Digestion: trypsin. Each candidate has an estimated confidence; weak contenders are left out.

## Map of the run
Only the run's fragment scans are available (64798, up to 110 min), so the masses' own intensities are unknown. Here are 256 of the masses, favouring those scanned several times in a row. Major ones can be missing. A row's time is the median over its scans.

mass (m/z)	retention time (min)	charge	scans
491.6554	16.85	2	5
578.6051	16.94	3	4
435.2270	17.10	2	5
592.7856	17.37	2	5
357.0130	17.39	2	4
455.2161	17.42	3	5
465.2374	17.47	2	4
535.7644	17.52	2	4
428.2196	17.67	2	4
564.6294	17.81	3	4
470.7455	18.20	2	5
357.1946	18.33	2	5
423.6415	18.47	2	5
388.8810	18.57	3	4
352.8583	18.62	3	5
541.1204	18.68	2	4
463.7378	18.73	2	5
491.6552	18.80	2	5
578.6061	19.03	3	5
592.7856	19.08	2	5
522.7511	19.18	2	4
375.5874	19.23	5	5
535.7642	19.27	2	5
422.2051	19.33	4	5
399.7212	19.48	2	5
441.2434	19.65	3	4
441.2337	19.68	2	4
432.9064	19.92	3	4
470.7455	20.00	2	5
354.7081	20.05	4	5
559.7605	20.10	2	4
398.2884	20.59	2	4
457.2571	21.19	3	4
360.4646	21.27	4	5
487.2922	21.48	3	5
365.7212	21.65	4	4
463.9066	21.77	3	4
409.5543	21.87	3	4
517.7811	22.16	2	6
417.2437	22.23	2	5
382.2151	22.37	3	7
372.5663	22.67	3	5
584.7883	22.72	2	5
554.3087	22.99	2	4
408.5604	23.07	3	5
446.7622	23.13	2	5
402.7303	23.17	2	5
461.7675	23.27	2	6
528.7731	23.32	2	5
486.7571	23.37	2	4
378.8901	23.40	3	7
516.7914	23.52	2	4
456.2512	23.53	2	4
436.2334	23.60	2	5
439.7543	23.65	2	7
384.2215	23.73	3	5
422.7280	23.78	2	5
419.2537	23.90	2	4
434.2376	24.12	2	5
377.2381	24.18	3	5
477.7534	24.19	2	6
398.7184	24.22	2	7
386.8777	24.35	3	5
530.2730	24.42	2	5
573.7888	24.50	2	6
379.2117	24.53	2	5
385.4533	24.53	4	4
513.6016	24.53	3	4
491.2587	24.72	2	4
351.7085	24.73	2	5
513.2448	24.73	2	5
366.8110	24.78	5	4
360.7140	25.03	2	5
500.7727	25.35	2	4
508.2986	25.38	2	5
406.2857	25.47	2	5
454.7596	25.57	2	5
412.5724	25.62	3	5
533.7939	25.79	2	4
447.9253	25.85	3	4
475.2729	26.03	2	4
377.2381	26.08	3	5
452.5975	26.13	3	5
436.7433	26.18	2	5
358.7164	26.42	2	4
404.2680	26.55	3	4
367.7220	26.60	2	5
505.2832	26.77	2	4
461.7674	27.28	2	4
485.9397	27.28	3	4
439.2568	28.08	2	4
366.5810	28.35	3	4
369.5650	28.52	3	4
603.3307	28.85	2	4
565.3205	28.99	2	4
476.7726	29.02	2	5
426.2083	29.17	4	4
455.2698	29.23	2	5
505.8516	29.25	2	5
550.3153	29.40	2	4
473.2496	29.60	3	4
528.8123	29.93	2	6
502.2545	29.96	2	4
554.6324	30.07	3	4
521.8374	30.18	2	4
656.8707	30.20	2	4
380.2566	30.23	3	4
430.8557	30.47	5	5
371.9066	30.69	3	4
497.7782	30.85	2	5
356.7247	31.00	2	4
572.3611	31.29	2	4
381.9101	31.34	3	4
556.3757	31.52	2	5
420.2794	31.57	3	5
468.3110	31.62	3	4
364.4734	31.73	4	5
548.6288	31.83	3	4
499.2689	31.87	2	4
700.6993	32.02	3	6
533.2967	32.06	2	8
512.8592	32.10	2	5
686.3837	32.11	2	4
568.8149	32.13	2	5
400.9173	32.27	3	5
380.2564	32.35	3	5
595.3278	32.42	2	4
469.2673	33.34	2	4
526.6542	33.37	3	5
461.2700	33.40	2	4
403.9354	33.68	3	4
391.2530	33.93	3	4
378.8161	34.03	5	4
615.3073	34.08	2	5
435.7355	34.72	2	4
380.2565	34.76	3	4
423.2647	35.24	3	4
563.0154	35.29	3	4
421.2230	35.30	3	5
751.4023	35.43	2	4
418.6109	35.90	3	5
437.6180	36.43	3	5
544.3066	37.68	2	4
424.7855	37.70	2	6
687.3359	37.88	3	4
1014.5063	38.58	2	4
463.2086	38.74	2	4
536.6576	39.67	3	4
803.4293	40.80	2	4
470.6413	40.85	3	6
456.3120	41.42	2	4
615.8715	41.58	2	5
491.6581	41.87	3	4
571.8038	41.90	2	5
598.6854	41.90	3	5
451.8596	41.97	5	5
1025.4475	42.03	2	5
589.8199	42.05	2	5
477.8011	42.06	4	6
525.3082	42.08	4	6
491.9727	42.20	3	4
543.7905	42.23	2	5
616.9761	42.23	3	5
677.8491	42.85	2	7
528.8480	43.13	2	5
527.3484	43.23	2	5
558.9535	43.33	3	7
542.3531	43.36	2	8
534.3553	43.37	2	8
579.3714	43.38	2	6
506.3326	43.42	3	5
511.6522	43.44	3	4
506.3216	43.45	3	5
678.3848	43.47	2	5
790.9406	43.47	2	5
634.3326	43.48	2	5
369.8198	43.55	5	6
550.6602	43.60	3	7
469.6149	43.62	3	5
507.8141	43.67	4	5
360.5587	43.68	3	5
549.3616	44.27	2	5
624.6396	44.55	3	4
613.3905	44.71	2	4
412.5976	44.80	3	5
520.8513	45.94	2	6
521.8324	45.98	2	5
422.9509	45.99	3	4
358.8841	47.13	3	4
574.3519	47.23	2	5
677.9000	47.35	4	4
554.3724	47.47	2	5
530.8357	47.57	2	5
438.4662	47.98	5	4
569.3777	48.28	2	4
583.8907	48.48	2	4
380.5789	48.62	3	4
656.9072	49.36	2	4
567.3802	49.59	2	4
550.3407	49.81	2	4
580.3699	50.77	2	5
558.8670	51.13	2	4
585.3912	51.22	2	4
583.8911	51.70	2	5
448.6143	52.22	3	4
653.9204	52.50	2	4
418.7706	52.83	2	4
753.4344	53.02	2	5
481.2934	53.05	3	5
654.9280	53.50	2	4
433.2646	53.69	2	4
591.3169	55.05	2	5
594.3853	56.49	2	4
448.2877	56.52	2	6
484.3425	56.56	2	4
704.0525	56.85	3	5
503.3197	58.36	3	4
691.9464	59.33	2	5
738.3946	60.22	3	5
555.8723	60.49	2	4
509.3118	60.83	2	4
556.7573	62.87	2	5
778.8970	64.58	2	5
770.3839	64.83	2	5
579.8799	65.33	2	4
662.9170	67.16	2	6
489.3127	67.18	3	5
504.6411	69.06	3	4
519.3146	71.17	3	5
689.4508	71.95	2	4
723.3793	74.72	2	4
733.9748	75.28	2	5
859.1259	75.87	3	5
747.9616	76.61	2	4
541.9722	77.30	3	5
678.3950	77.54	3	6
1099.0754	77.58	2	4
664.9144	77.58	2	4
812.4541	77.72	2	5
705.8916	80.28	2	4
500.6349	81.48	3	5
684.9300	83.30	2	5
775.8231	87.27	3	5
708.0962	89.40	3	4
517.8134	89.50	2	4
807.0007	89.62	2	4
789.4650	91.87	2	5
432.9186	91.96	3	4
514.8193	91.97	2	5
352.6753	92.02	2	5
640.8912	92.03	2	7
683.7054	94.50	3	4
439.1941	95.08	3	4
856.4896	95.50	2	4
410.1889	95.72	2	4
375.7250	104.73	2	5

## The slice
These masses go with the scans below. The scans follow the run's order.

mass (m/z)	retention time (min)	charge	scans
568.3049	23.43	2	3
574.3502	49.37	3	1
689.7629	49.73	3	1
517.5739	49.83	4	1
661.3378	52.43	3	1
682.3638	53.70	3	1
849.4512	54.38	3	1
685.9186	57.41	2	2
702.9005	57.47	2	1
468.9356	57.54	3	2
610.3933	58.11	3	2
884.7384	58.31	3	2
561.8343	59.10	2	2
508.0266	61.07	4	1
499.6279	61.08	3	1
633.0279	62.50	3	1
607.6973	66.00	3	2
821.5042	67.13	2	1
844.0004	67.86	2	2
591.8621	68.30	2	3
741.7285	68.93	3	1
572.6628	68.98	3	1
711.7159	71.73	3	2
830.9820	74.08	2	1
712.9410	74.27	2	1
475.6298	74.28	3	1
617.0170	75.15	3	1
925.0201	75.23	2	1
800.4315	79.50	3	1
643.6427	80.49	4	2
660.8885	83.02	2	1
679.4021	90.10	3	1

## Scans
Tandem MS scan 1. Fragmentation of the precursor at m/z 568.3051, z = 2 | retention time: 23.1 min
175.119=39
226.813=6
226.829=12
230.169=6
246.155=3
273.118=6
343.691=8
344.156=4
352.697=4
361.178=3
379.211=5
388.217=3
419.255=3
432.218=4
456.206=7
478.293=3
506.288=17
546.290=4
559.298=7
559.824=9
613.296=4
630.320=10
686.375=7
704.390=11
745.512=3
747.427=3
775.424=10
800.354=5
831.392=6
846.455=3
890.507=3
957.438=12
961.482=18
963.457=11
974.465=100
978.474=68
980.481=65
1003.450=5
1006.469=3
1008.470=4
Annotated peaks:
- y1 +R, 175.119
- y3 +AD, 361.178
- y4 +A, 432.218
- y6 +PT, 630.320
- b2 +(tmtpro)-GG, 419.255
- b3 +S, 506.288
- b5 +PT, 704.390
- b6 +A, 775.424
- b7 +A, 846.455
- b8 +D, 961.482
- y2-NH3, 273.118
- y3-NH3, 344.156
- y6-NH3, 613.296
- b5-H2O, 686.375
- a3, 478.293
- a6, 747.427
- prec-H2O^2, 559.298
- PTAAD internal, 456.206
Shortlist:
#1 (tmtpro)-GGSPTAADR (confidence 99%)

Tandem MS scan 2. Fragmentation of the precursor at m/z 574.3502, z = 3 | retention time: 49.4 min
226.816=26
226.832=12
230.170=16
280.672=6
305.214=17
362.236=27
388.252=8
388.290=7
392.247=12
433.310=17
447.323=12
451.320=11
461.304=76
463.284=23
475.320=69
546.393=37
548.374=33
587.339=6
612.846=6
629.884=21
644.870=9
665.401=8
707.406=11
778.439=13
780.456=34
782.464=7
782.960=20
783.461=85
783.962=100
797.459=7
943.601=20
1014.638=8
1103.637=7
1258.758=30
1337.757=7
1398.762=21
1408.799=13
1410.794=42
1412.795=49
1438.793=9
Annotated peaks:
- y1 +K(tmtpro), 451.320
- y2 +P, 548.374
- y6, 943.601
- y7 +A, 1014.638
- y9 +PF, 1258.758
- y9^2, 629.884
- y10^2 +A, 665.401
- b1 +(tmtpro)-S, 392.247
- b2 +A, 463.284
- b4 +PF, 707.406
- b5 +A, 778.439
- b9^2, 587.339
- y1-H2O, 433.310
- tag ion, 305.214
Shortlist:
#1 (tmtpro)-SAPFAPAARPK(tmtpro) (confidence 99%)

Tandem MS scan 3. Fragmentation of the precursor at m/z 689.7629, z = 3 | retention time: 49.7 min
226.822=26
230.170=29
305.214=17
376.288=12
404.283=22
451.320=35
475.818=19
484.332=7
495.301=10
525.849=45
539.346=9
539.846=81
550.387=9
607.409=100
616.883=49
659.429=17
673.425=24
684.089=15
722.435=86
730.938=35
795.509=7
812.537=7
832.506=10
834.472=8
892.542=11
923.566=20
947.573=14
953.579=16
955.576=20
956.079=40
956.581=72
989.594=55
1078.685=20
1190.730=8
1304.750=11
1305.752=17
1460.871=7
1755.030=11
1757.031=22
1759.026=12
Annotated peaks:
- y1 +K(tmtpro), 451.320
- y2 +V, 550.387
- y3 +G, 607.409
- y4 +N(deam), 722.435
- y6 +GI, 892.542
- y7 +P, 989.594
- y7^2, 495.301
- y10^2 +K(tmtpro)NQ, 832.506
- b1 +(tmtpro)-V, 404.283
- b3^2 +K(tmtpro)N, 475.818
- b4 +Q, 1078.685
- b4^2, 539.846
- b6^2 +PG, 616.883
- b7^2 +I, 673.425
- b8 +N(deam), 1460.871
- b8^2, 730.938
- a1, 376.288
- prec-NH3^3, 684.089
- tag ion, 305.214
Shortlist:
#1 (tmtpro)-VK(tmtpro)NQPGIN(deam)GVK(tmtpro) (confidence 99%)

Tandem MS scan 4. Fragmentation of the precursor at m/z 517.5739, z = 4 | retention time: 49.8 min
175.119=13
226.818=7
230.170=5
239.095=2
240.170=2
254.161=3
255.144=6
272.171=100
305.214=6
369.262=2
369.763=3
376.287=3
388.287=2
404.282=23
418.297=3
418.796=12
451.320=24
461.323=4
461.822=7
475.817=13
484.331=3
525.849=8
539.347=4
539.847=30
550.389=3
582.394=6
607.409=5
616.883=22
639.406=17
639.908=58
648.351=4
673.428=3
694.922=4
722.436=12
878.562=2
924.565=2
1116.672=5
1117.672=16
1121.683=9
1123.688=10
The same neutral mass as scan 3, at another charge and at about the same time. The peaks in common include scan 3's b3^2, b4^2, b6^2, b7^2, y1, y2, y3 and y4.
Annotated peaks:
- y1 +K(tmtpro), 451.320
- y2 +V, 550.389
- y3 +G, 607.409
- y4 +N(deam), 722.436
- b1 +(tmtpro)-V, 404.282
- b2^2 +K(tmtpro), 418.796
- b3^2 +N, 475.817
- b4^2 +Q, 539.847
- b6^2 +PG, 616.883
- b7^2 +I, 673.428
- a1, 376.287
- tag ion, 305.214
Shortlist:
#1 (tmtpro)-VK(tmtpro)NQPGIN(deam)GVK(tmtpro) (confidence 99%)

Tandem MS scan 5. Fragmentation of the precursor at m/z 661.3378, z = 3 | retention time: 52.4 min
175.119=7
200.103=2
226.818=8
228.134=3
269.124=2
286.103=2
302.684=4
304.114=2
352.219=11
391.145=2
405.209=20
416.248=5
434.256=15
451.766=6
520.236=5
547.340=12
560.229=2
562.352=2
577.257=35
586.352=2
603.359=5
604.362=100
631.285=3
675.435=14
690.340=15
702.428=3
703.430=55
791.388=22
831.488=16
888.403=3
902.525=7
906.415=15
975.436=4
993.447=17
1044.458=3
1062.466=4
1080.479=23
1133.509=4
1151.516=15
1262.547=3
Annotated peaks:
- y1 +R, 175.119
- y3 +TE, 405.209
- y4 +D, 520.236
- y5 +G, 577.257
- y6 +I, 690.340
- y7 +T, 791.388
- y8 +D, 906.415
- y9 +S, 993.447
- y10 +S, 1080.479
- y11 +A, 1151.516
- b1 +(tmtpro)-E, 434.256
- b2 +L, 547.340
- b3 +G, 604.362
- b4 +V, 703.430
- b5 +Q, 831.488
- b6 +A, 902.525
- y5-NH3, 560.229
- y8-H2O, 888.403
- y9-H2O, 975.436
- y10-H2O, 1062.466
- y11-H2O, 1133.509
- y12-NH3, 1262.547
- y12-H2O^2, 631.285
- b3-H2O, 586.352
- a4, 675.435
- QA internal, 200.103
- VQ internal, 228.134
- SDT-H2O internal, 286.103
- SDT internal, 304.114
- SSDT internal, 391.145
Shortlist:
#1 (tmtpro)-ELGVQASSDTIGDTER (confidence 99%)

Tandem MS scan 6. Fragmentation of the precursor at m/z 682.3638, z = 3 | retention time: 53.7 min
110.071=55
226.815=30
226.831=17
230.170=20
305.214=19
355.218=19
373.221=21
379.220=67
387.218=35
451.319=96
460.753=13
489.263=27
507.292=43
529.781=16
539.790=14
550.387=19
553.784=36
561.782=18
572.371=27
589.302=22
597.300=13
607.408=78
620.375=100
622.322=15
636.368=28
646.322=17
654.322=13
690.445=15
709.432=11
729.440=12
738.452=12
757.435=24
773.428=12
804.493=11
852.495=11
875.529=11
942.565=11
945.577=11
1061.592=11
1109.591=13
Annotated peaks:
- y1 +K(tmtpro), 451.319
- y2 +V, 550.387
- y3 +G, 607.408
- b2 +(tmtpro)-MA, 507.292
- b3 +L, 620.375
- b4 +H, 757.435
- b4^2, 379.220
- b5^2 +Y, 460.753
- b6^2 +G, 489.263
- b7^2 +E, 553.784
- b8^2 +A, 589.302
- b9^2 +N, 646.322
- y4-CH4SO, 690.445
- y5-CH4SO, 804.493
- y6-CH4SO, 875.529
- y8-CH4SO, 1061.592
- a4, 729.440
- Imm-H, 110.071
- tag ion, 305.214
Shortlist:
#1 (tmtpro)-MALHYGEANM(ox)GVK(tmtpro) (confidence 75%)
#2 (tmtpro)-M(ox)ALHYGEANMGVK(tmtpro) (confidence 20%)
Same sequence; the site is what is uncertain.

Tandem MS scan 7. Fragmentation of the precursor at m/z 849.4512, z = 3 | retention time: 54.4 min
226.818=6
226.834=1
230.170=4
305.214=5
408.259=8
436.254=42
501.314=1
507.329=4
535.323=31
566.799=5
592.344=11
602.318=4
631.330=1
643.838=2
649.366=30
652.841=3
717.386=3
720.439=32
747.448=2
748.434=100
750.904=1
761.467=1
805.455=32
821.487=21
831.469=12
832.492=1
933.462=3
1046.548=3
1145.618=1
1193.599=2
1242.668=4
Annotated peaks:
- y5, 501.314
- y7 +SE, 717.386
- y9 +TD, 933.462
- y10 +I, 1046.548
- y11 +V, 1145.618
- y12 +P, 1242.668
- b8^2, 566.799
- b9^2 +A, 602.318
- b10^2 +T, 652.841
- b12^2 +PV, 750.904
- b10-H2O^2, 643.838
- tag ion, 305.214
Shortlist:
#1 (tmtpro)-RSPASEAEATPVITDSEGVAVR (confidence 90%)

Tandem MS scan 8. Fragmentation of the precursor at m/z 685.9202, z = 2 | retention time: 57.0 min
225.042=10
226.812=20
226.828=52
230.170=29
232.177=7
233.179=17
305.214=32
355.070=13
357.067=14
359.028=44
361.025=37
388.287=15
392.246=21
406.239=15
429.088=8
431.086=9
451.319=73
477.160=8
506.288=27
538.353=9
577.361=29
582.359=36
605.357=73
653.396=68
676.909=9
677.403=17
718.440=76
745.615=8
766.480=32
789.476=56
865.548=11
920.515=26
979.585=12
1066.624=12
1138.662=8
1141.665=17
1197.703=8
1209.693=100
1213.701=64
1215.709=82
Annotated peaks:
- y1 +K(tmtpro), 451.319
- y2 +M, 582.359
- y3 +A, 653.396
- y4 +I, 766.480
- y5 +V, 865.548
- y6 +N, 979.585
- b1 +(tmtpro)-S, 392.246
- b2 +N, 506.288
- b3 +V, 605.357
- b4 +I, 718.440
- b5 +A, 789.476
- b6 +M, 920.515
- a3, 577.361
- prec-H2O^2, 676.909
- prec-NH3^2, 677.403
- tag ion, 305.214
Shortlist:
#1 (tmtpro)-SNVIAMK(tmtpro) (confidence 99%)

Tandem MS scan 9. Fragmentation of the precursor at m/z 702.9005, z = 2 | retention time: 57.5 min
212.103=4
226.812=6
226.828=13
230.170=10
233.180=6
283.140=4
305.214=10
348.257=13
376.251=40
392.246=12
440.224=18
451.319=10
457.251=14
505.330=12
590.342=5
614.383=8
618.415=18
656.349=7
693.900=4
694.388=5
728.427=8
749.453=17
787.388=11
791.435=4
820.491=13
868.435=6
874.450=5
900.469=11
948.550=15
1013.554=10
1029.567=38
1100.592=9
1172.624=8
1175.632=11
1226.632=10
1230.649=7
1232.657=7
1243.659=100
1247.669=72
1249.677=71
Annotated peaks:
- y4, 457.251
- y6 +AQ, 656.349
- y7 +M, 787.388
- y8 +L, 900.469
- y9 +L, 1013.554
- b1 +(tmtpro)-S, 392.246
- b2 +L, 505.330
- b3 +L, 618.415
- b4 +M, 749.453
- b5 +A, 820.491
- b6 +Q, 948.550
- y4-NH3, 440.224
- prec-H2O^2, 693.900
- prec-NH3^2, 694.388
- PNA internal, 283.140
- tag ion, 305.214
Shortlist:
#1 (tmtpro)-SLLMAQPNAR (confidence 99%)

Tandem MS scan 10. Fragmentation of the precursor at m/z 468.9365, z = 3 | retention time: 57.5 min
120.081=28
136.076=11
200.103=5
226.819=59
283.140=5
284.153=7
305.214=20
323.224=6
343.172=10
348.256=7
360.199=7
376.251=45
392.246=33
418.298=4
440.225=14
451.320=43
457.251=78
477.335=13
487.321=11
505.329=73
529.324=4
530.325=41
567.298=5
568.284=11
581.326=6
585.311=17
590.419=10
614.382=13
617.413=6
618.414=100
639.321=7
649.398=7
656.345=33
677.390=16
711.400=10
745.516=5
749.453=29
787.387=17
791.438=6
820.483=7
The same neutral mass as scan 9, in a different charge state and at about the same time. The peaks in common include scan 9's b1, b2, b3, b4, b5, y4, y6 and y7.
Annotated peaks:
- y3 +NAR, 360.199
- y4 +P, 457.251
- y5 +Q, 585.311
- y6 +A, 656.345
- y7 +M, 787.387
- b1 +(tmtpro)-S, 392.246
- b2 +L, 505.329
- b3 +L, 618.414
- b4 +M, 749.453
- b5 +A, 820.483
- y3-NH3, 343.172
- y4-NH3, 440.225
- y5-NH3, 568.284
- y6-NH3, 639.321
- b2-H2O, 487.321
- a2, 477.335
- a3, 590.419
- AQ internal, 200.103
- PNA internal, 283.140
- tag ion, 305.214
Shortlist:
#1 (tmtpro)-SLLMAQPNAR (confidence 99%)

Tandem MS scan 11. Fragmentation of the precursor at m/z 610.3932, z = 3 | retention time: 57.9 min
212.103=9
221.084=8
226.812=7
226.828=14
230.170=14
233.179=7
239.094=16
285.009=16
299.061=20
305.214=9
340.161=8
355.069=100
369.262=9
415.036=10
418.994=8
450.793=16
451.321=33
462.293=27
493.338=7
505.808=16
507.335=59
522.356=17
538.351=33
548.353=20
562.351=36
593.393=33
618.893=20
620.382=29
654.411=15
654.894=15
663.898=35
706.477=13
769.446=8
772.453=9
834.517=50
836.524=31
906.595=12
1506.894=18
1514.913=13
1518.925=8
Annotated peaks:
- y1 +K(tmtpro), 451.321
- y2 +A, 522.356
- y3 +A, 593.393
- y4 +I, 706.477
- y6 +SL, 906.595
- b1^2 +(tmtpro)-K(tmtpro), 369.262
- b3^2 +AD, 462.293
- b4^2 +S, 505.808
- b5^2 +L, 562.351
- b6^2 +I, 618.893
- b7^2 +A, 654.411
- tag ion, 305.214
Shortlist:
#1 (tmtpro)-K(tmtpro)ADSLIAAK(tmtpro) (confidence 99%)

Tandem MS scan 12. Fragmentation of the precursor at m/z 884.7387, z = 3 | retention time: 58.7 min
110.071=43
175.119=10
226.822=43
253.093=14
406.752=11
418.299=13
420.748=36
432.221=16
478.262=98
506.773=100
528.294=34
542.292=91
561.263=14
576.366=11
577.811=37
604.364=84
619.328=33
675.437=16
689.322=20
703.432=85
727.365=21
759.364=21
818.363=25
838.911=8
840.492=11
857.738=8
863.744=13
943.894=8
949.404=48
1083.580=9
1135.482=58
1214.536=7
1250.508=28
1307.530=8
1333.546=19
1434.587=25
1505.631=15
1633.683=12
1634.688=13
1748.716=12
Annotated peaks:
- y1 +R, 175.119
- y3 +QE, 432.221
- y4 +E, 561.263
- y5 +Q, 689.322
- y6 +E, 818.363
- y7 +M, 949.404
- y8 +W, 1135.482
- y9 +D, 1250.508
- b1 +(tmtpro)-I, 418.299
- b3 +GE, 604.364
- b4 +V, 703.432
- b5 +H, 840.492
- b5^2, 420.748
- b6^2 +D, 478.262
- b7^2 +G, 506.773
- b8 +A, 1083.580
- b8^2, 542.292
- b9^2 +A, 577.811
- b12^2 +TM(ox)D, 759.364
- y10-CH4SO, 1333.546
- y11-CH4SO, 1434.587
- y12-CH4SO, 1505.631
- y14-CH4SO, 1633.683
- y15-CH4SO, 1748.716
- b10-H2O^2, 619.328
- a3, 576.366
- a4, 675.437
- HD internal, 253.093
- Imm-H, 110.071
- y14-CH4SO M+1, 1634.688
Shortlist:
#1 (tmtpro)-IGEVHDGAATM(ox)DWMEQEQER (confidence 99%)

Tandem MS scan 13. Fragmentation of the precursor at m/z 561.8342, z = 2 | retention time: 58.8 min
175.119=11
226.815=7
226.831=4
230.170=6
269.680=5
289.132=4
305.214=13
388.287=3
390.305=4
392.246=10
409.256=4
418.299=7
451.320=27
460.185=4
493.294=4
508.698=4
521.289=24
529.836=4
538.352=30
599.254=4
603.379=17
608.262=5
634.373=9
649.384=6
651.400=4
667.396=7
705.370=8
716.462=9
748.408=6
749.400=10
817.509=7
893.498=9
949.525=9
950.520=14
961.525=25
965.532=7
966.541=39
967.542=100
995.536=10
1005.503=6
Annotated peaks:
- y1 +R, 175.119
- y6, 705.370
- b1 +(tmtpro)-I, 418.299
- b3 +GQ, 603.379
- b4 +L, 716.462
- b5 +T, 817.509
- y2-NH3, 289.132
- a1, 390.305
- tag ion, 305.214
Shortlist:
#1 (tmtpro)-IGQLTMR (confidence 90%)

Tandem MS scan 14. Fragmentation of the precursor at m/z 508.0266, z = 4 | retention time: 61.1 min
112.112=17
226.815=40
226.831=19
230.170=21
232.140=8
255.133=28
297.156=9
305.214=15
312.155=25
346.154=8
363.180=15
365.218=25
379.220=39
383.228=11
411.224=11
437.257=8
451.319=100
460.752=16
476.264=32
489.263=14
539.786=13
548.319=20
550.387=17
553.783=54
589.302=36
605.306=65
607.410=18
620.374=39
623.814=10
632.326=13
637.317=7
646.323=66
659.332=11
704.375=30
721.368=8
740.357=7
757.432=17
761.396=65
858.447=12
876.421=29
Annotated peaks:
- y1 +K(tmtpro), 451.319
- y2 +V, 550.387
- y3 +G, 607.410
- b3 +(tmtpro)-MAL, 620.374
- b4 +H, 757.432
- b4^2, 379.220
- b5^2 +Y, 460.752
- b6^2 +G, 489.263
- b7^2 +E, 553.783
- b8^2 +A, 589.302
- b9^2 +N, 646.323
- b11^2 +MG, 740.357
- b9-H2O^2, 637.317
- tag ion, 305.214
Shortlist:
#1 (tmtpro)-MALHYGEANMGVK(tmtpro) (confidence 99%)

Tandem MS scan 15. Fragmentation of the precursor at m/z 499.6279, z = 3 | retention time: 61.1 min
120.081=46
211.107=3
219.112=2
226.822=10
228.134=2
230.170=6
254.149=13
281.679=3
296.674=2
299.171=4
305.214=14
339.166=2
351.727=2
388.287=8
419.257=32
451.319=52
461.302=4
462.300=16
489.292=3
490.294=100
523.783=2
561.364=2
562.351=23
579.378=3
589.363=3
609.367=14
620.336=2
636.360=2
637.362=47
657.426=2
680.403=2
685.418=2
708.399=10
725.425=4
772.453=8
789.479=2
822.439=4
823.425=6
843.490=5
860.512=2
Annotated peaks:
- y1 +K(tmtpro), 451.319
- y2 +Q, 579.378
- y4 +N(-nh3)L, 789.479
- y5 +A, 860.512
- b1 +(tmtpro)-N, 419.257
- b2 +A, 490.294
- b3 +F, 637.362
- b4 +A, 708.399
- y2-H2O, 561.364
- y2-NH3, 562.351
- y2-NH3^2, 281.679
- y4-NH3, 772.453
- y5-NH3, 843.490
- b3-NH3, 620.336
- a2, 462.300
- a3, 609.367
- a4, 680.403
- N(-nh3)L internal, 211.107
- AF internal, 219.112
- N(-nh3)LQ internal, 339.166
- Imm-F, 120.081
- tag ion, 305.214
Shortlist:
#1 (tmtpro)-NAFAN(-nh3)LQK(tmtpro) (confidence 35%)
#2 (tmtpro)-NAFANLQ(-nh3)K(tmtpro) (confidence 25%)
Same sequence; the site is what is uncertain.

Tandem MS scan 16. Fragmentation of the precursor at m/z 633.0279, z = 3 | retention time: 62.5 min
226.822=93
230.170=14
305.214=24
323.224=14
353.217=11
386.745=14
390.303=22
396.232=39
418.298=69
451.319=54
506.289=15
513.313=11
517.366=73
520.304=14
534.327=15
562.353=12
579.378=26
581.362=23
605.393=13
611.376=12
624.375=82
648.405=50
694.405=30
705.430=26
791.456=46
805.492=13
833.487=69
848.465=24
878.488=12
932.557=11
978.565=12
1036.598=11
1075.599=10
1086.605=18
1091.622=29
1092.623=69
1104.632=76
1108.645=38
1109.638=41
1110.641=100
Annotated peaks:
- y1 +K(tmtpro), 451.319
- y2 +Q, 579.378
- y3 +D, 694.405
- y4 +P, 791.456
- y4^2, 396.232
- y5 +S, 878.488
- b1 +(tmtpro)-L, 418.298
- b2 +V, 517.366
- b3 +M, 648.405
- b4 +G, 705.430
- b5 +Q, 833.487
- b6 +V, 932.557
- y2-NH3, 562.353
- a1, 390.303
- a5, 805.492
- tag ion, 305.214
Shortlist:
#1 (tmtpro)-LVMGQVSSPDQK(tmtpro) (confidence 99%)

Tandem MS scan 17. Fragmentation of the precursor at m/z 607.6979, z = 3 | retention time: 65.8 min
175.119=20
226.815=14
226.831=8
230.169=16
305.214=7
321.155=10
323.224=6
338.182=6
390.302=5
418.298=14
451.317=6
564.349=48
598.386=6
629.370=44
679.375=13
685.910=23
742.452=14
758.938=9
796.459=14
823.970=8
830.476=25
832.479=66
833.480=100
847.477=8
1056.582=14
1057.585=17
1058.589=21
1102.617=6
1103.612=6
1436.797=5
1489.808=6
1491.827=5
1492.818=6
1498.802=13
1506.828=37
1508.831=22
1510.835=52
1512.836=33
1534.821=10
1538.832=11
Annotated peaks:
- y1 +R, 175.119
- y2 +Y, 338.182
- y4 +LI, 564.349
- y5 +D, 679.375
- b1 +(tmtpro)-L, 418.298
- b5^2, 629.370
- b6^2 +L, 685.910
- b7^2 +I, 742.452
- y2-NH3, 321.155
- a1, 390.302
- tag ion, 305.214
Shortlist:
#1 (tmtpro)-LYK(tmtpro)EDLIYR (confidence 99%)

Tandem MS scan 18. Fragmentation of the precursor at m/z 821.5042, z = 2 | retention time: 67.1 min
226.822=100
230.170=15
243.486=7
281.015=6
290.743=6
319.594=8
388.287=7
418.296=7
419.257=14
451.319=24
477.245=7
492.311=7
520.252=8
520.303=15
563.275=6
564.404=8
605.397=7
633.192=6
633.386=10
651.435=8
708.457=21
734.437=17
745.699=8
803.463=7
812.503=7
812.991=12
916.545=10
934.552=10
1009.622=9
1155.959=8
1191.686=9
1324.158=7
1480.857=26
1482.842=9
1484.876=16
Annotated peaks:
- y1 +K(tmtpro), 451.319
- y2 +L, 564.404
- y3 +S, 651.435
- y4 +G, 708.457
- y7 +TSI, 1009.622
- b1 +(tmtpro)-N, 419.257
- b2 +T, 520.303
- b3 +I, 633.386
- b4 +T, 734.437
- b6 +SI, 934.552
- b9 +GSL, 1191.686
- b5-H2O, 803.463
- b6-H2O, 916.545
- a2, 492.311
- a3, 605.397
- prec-H2O^2, 812.503
- prec-NH3^2, 812.991
Shortlist:
#1 (tmtpro)-NTITSIGSLK(tmtpro) (confidence 99%)

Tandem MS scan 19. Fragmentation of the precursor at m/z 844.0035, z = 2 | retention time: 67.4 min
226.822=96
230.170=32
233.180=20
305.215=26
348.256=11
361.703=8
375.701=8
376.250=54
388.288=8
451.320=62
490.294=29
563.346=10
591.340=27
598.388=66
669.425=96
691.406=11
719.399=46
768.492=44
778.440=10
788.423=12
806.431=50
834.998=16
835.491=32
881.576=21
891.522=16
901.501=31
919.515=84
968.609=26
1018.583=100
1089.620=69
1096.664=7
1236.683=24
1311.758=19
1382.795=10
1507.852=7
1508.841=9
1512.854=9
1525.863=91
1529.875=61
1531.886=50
Annotated peaks:
- y1 +K(tmtpro), 451.320
- y2 +F, 598.388
- y3 +A, 669.425
- y4 +V, 768.492
- y5 +L, 881.576
- y6 +S, 968.609
- y7 +Q, 1096.664
- y9 +NT, 1311.758
- b1 +(tmtpro)-A, 376.250
- b2 +N, 490.294
- b3 +T, 591.340
- b4 +Q, 719.399
- b5 +S, 806.431
- b6 +L, 919.515
- b7 +V, 1018.583
- b8 +A, 1089.620
- b9 +F, 1236.683
- b5-H2O, 788.423
- b6-H2O, 901.501
- a1, 348.256
- a3, 563.346
- a4, 691.406
- a5, 778.440
- a6, 891.522
- prec-H2O^2, 834.998
- prec-NH3^2, 835.491
- tag ion, 305.215
Shortlist:
#1 (tmtpro)-ANTQSLVAFK(tmtpro) (confidence 99%)

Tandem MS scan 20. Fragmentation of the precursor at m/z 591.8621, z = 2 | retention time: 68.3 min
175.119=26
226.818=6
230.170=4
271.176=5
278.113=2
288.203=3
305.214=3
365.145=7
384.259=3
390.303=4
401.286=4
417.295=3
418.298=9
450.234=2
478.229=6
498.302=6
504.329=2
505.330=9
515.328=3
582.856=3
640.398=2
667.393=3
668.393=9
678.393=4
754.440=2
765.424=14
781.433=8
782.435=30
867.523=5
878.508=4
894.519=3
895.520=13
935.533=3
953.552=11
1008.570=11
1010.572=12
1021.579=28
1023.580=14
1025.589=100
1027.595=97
Annotated peaks:
- y1 +R, 175.119
- y2 +L, 288.203
- y3 +L, 401.286
- y4 +N, 515.328
- y5 +Y, 678.393
- y6 +S, 765.424
- b1 +(tmtpro)-I, 418.298
- b2 +S, 505.330
- b3 +Y, 668.393
- b4 +N, 782.435
- b5 +L, 895.520
- y2-NH3, 271.176
- y3-NH3, 384.259
- y4-NH3, 498.302
- a1, 390.303
- a3, 640.398
- a4, 754.440
- a5, 867.523
- prec-H2O^2, 582.856
- SYN internal, 365.145
- SYNL internal, 478.229
- tag ion, 305.214
Shortlist:
#1 (tmtpro)-ISYNLLR (confidence 99%)

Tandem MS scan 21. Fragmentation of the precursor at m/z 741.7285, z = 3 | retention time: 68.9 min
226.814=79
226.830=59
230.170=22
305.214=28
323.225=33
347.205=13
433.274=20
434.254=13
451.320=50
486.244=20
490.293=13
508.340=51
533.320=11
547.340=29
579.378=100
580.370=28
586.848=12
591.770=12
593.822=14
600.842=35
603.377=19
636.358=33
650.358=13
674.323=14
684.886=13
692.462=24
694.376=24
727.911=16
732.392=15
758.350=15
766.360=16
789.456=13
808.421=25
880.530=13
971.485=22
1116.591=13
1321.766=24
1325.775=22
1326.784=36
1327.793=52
Annotated peaks:
- y1 +K(tmtpro), 451.320
- y2 +G, 508.340
- y3 +A, 579.378
- y4 +I, 692.462
- b1 +(tmtpro)-E, 434.254
- b2 +L, 547.340
- b3 +M(ox), 694.376
- b4 +N, 808.421
- b5 +Y, 971.485
- tag ion, 305.214
Shortlist:
#1 (tmtpro)-ELM(ox)NYNNFNAIAGK(tmtpro) (confidence 99%)

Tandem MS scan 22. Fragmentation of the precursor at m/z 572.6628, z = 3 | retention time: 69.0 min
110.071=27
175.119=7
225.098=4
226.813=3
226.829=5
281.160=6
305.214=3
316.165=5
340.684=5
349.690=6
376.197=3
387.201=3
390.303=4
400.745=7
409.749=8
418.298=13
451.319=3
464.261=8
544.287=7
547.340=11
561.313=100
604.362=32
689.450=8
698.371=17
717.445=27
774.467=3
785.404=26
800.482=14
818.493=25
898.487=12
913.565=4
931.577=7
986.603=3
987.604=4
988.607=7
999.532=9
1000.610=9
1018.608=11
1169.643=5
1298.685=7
Annotated peaks:
- y1 +R, 175.119
- y4 +AFA, 464.261
- y5 +P, 561.313
- y5^2, 281.160
- y6 +H, 698.371
- y6^2, 349.690
- y7 +S, 785.404
- y8 +L, 898.487
- y9 +T, 999.532
- y11 +GL, 1169.643
- y12 +E, 1298.685
- b1 +(tmtpro)-I, 418.298
- b2 +E, 547.340
- b3 +G, 604.362
- b4 +L, 717.445
- b5 +T, 818.493
- b6 +L, 931.577
- b7 +S, 1018.608
- y3-NH3, 376.197
- y5-NH3, 544.287
- b5-H2O, 800.482
- b6-H2O, 913.565
- a1, 390.303
- a4, 689.450
- SH internal, 225.098
- PAF internal, 316.165
- PAFA internal, 387.201
- Imm-H, 110.071
- tag ion, 305.214
Shortlist:
#1 (tmtpro)-IEGLTLSHPAFAR (confidence 99%)

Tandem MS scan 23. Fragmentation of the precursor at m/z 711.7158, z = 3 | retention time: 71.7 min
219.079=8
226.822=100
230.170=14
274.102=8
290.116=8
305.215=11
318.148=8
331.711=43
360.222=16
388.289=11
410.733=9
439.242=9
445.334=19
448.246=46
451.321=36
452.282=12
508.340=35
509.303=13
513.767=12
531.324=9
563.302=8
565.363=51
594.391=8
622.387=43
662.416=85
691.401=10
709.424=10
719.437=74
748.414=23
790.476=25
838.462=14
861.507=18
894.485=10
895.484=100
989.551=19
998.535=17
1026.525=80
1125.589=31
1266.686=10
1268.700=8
Annotated peaks:
- y1 +K(tmtpro), 451.321
- y2 +G, 508.340
- y3 +G, 565.363
- y4 +P, 662.416
- y4^2, 331.711
- y5 +G, 719.437
- y5^2, 360.222
- y6 +A, 790.476
- y7 +A, 861.507
- b1 +(tmtpro)-F, 452.282
- b2 +G, 509.303
- b3 +I, 622.387
- b4 +S, 709.424
- b5 +E, 838.462
- b6 +G, 895.484
- b7 +M, 1026.525
- b8 +V, 1125.589
- a3, 594.391
- a7, 998.535
- M(ox)A internal, 219.079
- SEG internal, 274.102
- M(ox)AA internal, 290.116
- VM(ox)A internal, 318.148
- tag ion, 305.215
Shortlist:
#1 (tmtpro)-FGISEGMVM(ox)AAGPGGK(tmtpro) (confidence 99%)

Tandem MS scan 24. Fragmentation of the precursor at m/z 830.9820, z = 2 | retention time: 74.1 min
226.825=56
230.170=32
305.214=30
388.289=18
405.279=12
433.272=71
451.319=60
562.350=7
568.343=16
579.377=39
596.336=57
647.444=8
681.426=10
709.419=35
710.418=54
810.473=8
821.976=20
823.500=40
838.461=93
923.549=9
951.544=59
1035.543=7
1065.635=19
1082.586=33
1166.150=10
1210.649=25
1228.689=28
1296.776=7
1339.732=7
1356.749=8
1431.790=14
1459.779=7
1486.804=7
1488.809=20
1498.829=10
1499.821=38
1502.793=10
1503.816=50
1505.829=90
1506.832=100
Annotated peaks:
- y1 +K(tmtpro), 451.319
- y2 +Q, 579.377
- y3 +M, 710.418
- y4 +L, 823.500
- y6 +LE, 1065.635
- y7 +Y, 1228.689
- b1 +(tmtpro)-Q, 433.272
- b2 +Y, 596.336
- b3 +L, 709.419
- b4 +E, 838.461
- b5 +L, 951.544
- b6 +M, 1082.586
- b7 +Q, 1210.649
- y2-NH3, 562.350
- a1, 405.279
- a2, 568.343
- a3, 681.426
- a5, 923.549
- prec-H2O^2, 821.976
- tag ion, 305.214
Shortlist:
#1 (tmtpro)-QYLELMQK(tmtpro) (confidence 99%)

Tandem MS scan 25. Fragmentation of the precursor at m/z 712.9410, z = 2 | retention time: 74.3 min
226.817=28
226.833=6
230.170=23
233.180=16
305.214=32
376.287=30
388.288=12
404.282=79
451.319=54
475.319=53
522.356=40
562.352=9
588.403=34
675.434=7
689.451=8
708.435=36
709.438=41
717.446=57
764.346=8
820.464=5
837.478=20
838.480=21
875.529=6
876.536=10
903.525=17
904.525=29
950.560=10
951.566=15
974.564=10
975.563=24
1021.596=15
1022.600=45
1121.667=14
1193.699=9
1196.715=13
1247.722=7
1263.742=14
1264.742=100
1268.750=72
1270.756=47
Annotated peaks:
- y1 +K(tmtpro), 451.319
- y2 +A, 522.356
- y3 +W, 708.435
- y4 +E, 837.478
- y5 +L, 950.560
- y6 +A, 1021.596
- b1 +(tmtpro)-V, 404.282
- b2 +A, 475.319
- b3 +L, 588.403
- b4 +E, 717.446
- b5 +W, 903.525
- b6 +A, 974.564
- a1, 376.287
- a4, 689.451
- a5, 875.529
- tag ion, 305.214
- y4 M+1, 838.480
Shortlist:
#1 (tmtpro)-VALEWAK(tmtpro) (confidence 99%)

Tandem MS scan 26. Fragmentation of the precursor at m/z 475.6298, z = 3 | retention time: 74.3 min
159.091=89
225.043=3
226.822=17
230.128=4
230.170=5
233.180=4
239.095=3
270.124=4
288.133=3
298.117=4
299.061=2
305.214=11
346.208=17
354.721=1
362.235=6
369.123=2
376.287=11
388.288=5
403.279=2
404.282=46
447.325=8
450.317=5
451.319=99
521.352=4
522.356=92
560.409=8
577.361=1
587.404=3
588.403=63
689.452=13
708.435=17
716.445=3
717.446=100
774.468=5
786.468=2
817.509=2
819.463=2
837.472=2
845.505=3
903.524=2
Same neutral mass as scan 25, in a different charge state and at about the same time. Shared peaks include that scan's b1, b3, b4, b5, y1, y2, y3 and y4.
Annotated peaks:
- y1 +K(tmtpro), 451.319
- y2 +A, 522.356
- y3 +W, 708.435
- y3^2, 354.721
- y4 +E, 837.472
- b1 +(tmtpro)-V, 404.282
- b3 +AL, 588.403
- b4 +E, 717.446
- b5 +W, 903.524
- y3-NH3^2, 346.208
- y4-H2O, 819.463
- a1, 376.287
- a2, 447.325
- a3, 560.409
- a4, 689.452
- Imm-W, 159.091
- tag ion, 305.214
Shortlist:
#1 (tmtpro)-VALEWAK(tmtpro) (confidence 98%)

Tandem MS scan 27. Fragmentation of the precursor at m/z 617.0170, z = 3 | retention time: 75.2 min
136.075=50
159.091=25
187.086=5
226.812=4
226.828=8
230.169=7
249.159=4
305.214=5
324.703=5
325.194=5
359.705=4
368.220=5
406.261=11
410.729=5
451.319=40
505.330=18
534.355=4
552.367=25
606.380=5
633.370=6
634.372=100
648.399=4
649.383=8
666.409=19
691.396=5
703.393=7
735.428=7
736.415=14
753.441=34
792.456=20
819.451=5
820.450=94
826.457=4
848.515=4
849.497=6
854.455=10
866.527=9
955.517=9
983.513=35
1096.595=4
Annotated peaks:
- y1 +K(tmtpro), 451.319
- y2 +T, 552.367
- y3 +N, 666.409
- y4 +S, 753.441
- y5 +L, 866.527
- b1 +(tmtpro)-T, 406.261
- b2 +V, 505.330
- b3 +E, 634.372
- b4 +W, 820.450
- b5 +Y, 983.513
- b6 +L, 1096.595
- y2-H2O, 534.355
- y3-H2O, 648.399
- y3-NH3, 649.383
- y3-H2O^2, 324.703
- y3-NH3^2, 325.194
- y4-H2O, 735.428
- y4-NH3, 736.415
- y4-H2O^2, 368.220
- y5-H2O, 848.515
- y5-NH3, 849.497
- a3, 606.380
- a4, 792.456
- a5, 955.517
- Imm-Y, 136.075
- Imm-W, 159.091
- tag ion, 305.214
Shortlist:
#1 (tmtpro)-TVEWYLSNTK(tmtpro) (confidence 99%)

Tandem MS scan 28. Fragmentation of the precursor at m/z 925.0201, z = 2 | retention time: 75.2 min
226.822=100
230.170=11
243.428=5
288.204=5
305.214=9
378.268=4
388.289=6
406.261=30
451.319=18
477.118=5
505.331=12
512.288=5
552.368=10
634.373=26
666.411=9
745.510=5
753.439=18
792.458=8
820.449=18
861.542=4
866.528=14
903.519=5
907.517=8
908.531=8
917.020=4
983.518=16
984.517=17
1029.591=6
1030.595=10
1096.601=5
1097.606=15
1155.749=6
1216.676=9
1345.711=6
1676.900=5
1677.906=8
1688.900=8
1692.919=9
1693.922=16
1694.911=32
Same neutral mass as scan 27, at another charge and at about the same time. Recurring here: scan 27's b4, b5, b6, y1, y2, y3, y4 and y5.
Annotated peaks:
- y1 +K(tmtpro), 451.319
- y2 +T, 552.368
- y3 +N, 666.411
- y4 +S, 753.439
- y5 +L, 866.528
- y6 +Y, 1029.591
- b1 +(tmtpro)-T, 406.261
- b2 +V, 505.331
- b3 +E, 634.373
- b4 +W, 820.449
- b5 +Y, 983.518
- b6 +L, 1096.601
- a1, 378.268
- a4, 792.458
- tag ion, 305.214
- b5 M+1, 984.517
Shortlist:
#1 (tmtpro)-TVEWYLSNTK(tmtpro) (confidence 99%)

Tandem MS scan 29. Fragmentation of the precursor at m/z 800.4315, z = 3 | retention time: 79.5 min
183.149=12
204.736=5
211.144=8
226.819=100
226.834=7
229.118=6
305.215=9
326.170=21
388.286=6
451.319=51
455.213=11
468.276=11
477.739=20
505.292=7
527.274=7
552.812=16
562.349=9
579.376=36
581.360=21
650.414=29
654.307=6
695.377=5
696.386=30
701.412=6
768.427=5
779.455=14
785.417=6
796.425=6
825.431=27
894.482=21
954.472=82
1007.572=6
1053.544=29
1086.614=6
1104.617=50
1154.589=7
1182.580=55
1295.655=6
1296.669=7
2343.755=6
Annotated peaks:
- y1 +K(tmtpro), 451.319
- y2 +Q, 579.376
- y3 +A, 650.414
- y4 +E, 779.455
- y5 +D, 894.482
- y6 +L, 1007.572
- y7 +P, 1104.617
- y7^2, 552.812
- b1 +(tmtpro)-Y, 468.276
- b2 +I, 581.360
- b3 +D, 696.386
- b4 +E, 825.431
- b5 +E, 954.472
- b6 +V, 1053.544
- b7 +E, 1182.580
- b8 +I, 1295.655
- y2-NH3, 562.349
- y7-H2O, 1086.614
- a7, 1154.589
- IP-CO internal, 183.149
- IP internal, 211.144
- ID internal, 229.118
- PLD internal, 326.170
- PLDE internal, 455.213
- PLDEAQ internal, 654.307
- tag ion, 305.215
- b8 M+1, 1296.669
Shortlist:
#1 (tmtpro)-YIDEEVEIPLDEAQK(tmtpro) (confidence 99%)

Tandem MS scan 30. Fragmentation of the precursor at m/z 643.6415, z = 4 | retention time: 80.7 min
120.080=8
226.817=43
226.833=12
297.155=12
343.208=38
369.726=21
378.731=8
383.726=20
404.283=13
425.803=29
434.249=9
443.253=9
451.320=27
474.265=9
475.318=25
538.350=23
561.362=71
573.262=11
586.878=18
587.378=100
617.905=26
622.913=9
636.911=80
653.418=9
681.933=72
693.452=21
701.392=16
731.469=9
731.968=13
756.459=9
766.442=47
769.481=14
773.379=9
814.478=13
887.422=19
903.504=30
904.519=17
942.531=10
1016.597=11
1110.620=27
Annotated peaks:
- y4, 474.265
- y6 +NI, 701.392
- y7 +I, 814.478
- y8 +Q, 942.531
- y10 +PA, 1110.620
- b5^2, 561.362
- b6^2 +I, 617.905
- b7^2 +A, 653.418
- b8^2 +G, 681.933
- b9^2 +V, 731.469
- PAQ internal, 297.155
- b9^2 M+1, 731.968
Shortlist:
#1 (tmtpro)-K(tmtpro)VVADIAGVPAQINIAEVR (confidence 99%)
Likely interfering peptide: (tmtpro)-K(tmtpro)IPPEVLTSLNSIDDPAR/4 at m/z 644.13, with y3 343.208, y5 573.262, y7 773.379, y8 887.422

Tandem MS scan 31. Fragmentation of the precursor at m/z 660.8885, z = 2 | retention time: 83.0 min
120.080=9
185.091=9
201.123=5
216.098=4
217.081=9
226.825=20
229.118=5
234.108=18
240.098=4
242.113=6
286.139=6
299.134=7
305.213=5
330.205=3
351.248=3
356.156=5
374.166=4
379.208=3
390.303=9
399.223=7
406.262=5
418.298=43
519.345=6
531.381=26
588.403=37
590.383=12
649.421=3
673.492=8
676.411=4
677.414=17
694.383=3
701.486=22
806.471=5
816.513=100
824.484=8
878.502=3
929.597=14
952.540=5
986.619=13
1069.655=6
Annotated peaks:
- y2 +TN, 234.108
- b1 +(tmtpro)-I, 418.298
- b2 +I, 531.381
- b3 +G, 588.403
- b4 +I, 701.486
- b5 +D, 816.513
- b6 +L, 929.597
- b7 +G, 986.619
- y2-H2O, 216.098
- y2-NH3, 217.081
- y4-H2O, 374.166
- b8-H2O, 1069.655
- a1, 390.303
- a4, 673.492
- ID-CO internal, 201.123
- ID internal, 229.118
- GID internal, 286.139
- IGID internal, 399.223
- tag ion, 305.213
Shortlist:
#1 (tmtpro)-IIGIDLGTTN (confidence 99%)

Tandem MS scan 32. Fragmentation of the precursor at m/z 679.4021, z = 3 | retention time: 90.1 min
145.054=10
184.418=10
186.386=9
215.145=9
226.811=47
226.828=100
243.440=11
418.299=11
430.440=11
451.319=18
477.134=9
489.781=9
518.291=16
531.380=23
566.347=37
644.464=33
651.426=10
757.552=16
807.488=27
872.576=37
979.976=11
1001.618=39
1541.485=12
Annotated peaks:
- y1 +K(tmtpro), 451.319
- y2 +D, 566.347
- y5 +GAL, 807.488
- y7^2 +PM, 518.291
- b1 +(tmtpro)-L, 418.299
- b2 +L, 531.380
- b3 +L, 644.464
- b4 +L, 757.552
- b5 +D, 872.576
- b6 +E, 1001.618
Shortlist:
#1 (tmtpro)-LLLLDEPMGALDK(tmtpro) (confidence 99%)

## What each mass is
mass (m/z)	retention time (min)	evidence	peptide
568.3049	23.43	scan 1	(tmtpro)-GGSPTAADR
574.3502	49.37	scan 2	(tmtpro)-SAPFAPAARPK(tmtpro)
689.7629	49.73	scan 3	(tmtpro)-VK(tmtpro)NQPGIN(deam)GVK(tmtpro)
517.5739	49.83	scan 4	(tmtpro)-VK(tmtpro)NQPGIN(deam)GVK(tmtpro)
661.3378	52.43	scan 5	(tmtpro)-ELGVQASSDTIGDTER
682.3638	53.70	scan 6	(tmtpro)-MALHYGEANM(ox)GVK(tmtpro) (site uncertain)
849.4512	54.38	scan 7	(tmtpro)-RSPASEAEATPVITDSEGVAVR
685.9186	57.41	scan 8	(tmtpro)-SNVIAMK(tmtpro)
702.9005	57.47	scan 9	(tmtpro)-SLLMAQPNAR
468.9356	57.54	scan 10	(tmtpro)-SLLMAQPNAR
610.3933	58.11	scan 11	(tmtpro)-K(tmtpro)ADSLIAAK(tmtpro)
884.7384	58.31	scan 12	(tmtpro)-IGEVHDGAATM(ox)DWMEQEQER
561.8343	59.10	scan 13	(tmtpro)-IGQLTMR
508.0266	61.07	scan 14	(tmtpro)-MALHYGEANMGVK(tmtpro)
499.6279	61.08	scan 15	(tmtpro)-NAFAN(-nh3)LQK(tmtpro) (only a guess)
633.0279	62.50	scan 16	(tmtpro)-LVMGQVSSPDQK(tmtpro)
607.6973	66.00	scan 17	(tmtpro)-LYK(tmtpro)EDLIYR
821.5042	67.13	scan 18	(tmtpro)-NTITSIGSLK(tmtpro)
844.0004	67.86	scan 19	(tmtpro)-ANTQSLVAFK(tmtpro)
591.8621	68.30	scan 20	(tmtpro)-ISYNLLR
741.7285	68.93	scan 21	(tmtpro)-ELM(ox)NYNNFNAIAGK(tmtpro)
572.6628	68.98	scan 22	(tmtpro)-IEGLTLSHPAFAR
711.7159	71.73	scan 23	(tmtpro)-FGISEGMVM(ox)AAGPGGK(tmtpro)
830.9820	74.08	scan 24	(tmtpro)-QYLELMQK(tmtpro)
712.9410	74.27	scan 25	(tmtpro)-VALEWAK(tmtpro)
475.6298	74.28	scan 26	(tmtpro)-VALEWAK(tmtpro)
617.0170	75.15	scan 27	(tmtpro)-TVEWYLSNTK(tmtpro)
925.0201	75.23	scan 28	(tmtpro)-TVEWYLSNTK(tmtpro)
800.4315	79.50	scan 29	(tmtpro)-YIDEEVEIPLDEAQK(tmtpro)
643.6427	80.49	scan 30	(tmtpro)-K(tmtpro)VVADIAGVPAQINIAEVR
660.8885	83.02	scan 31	(tmtpro)-IIGIDLGTTN
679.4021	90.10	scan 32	(tmtpro)-LLLLDEPMGALDK(tmtpro)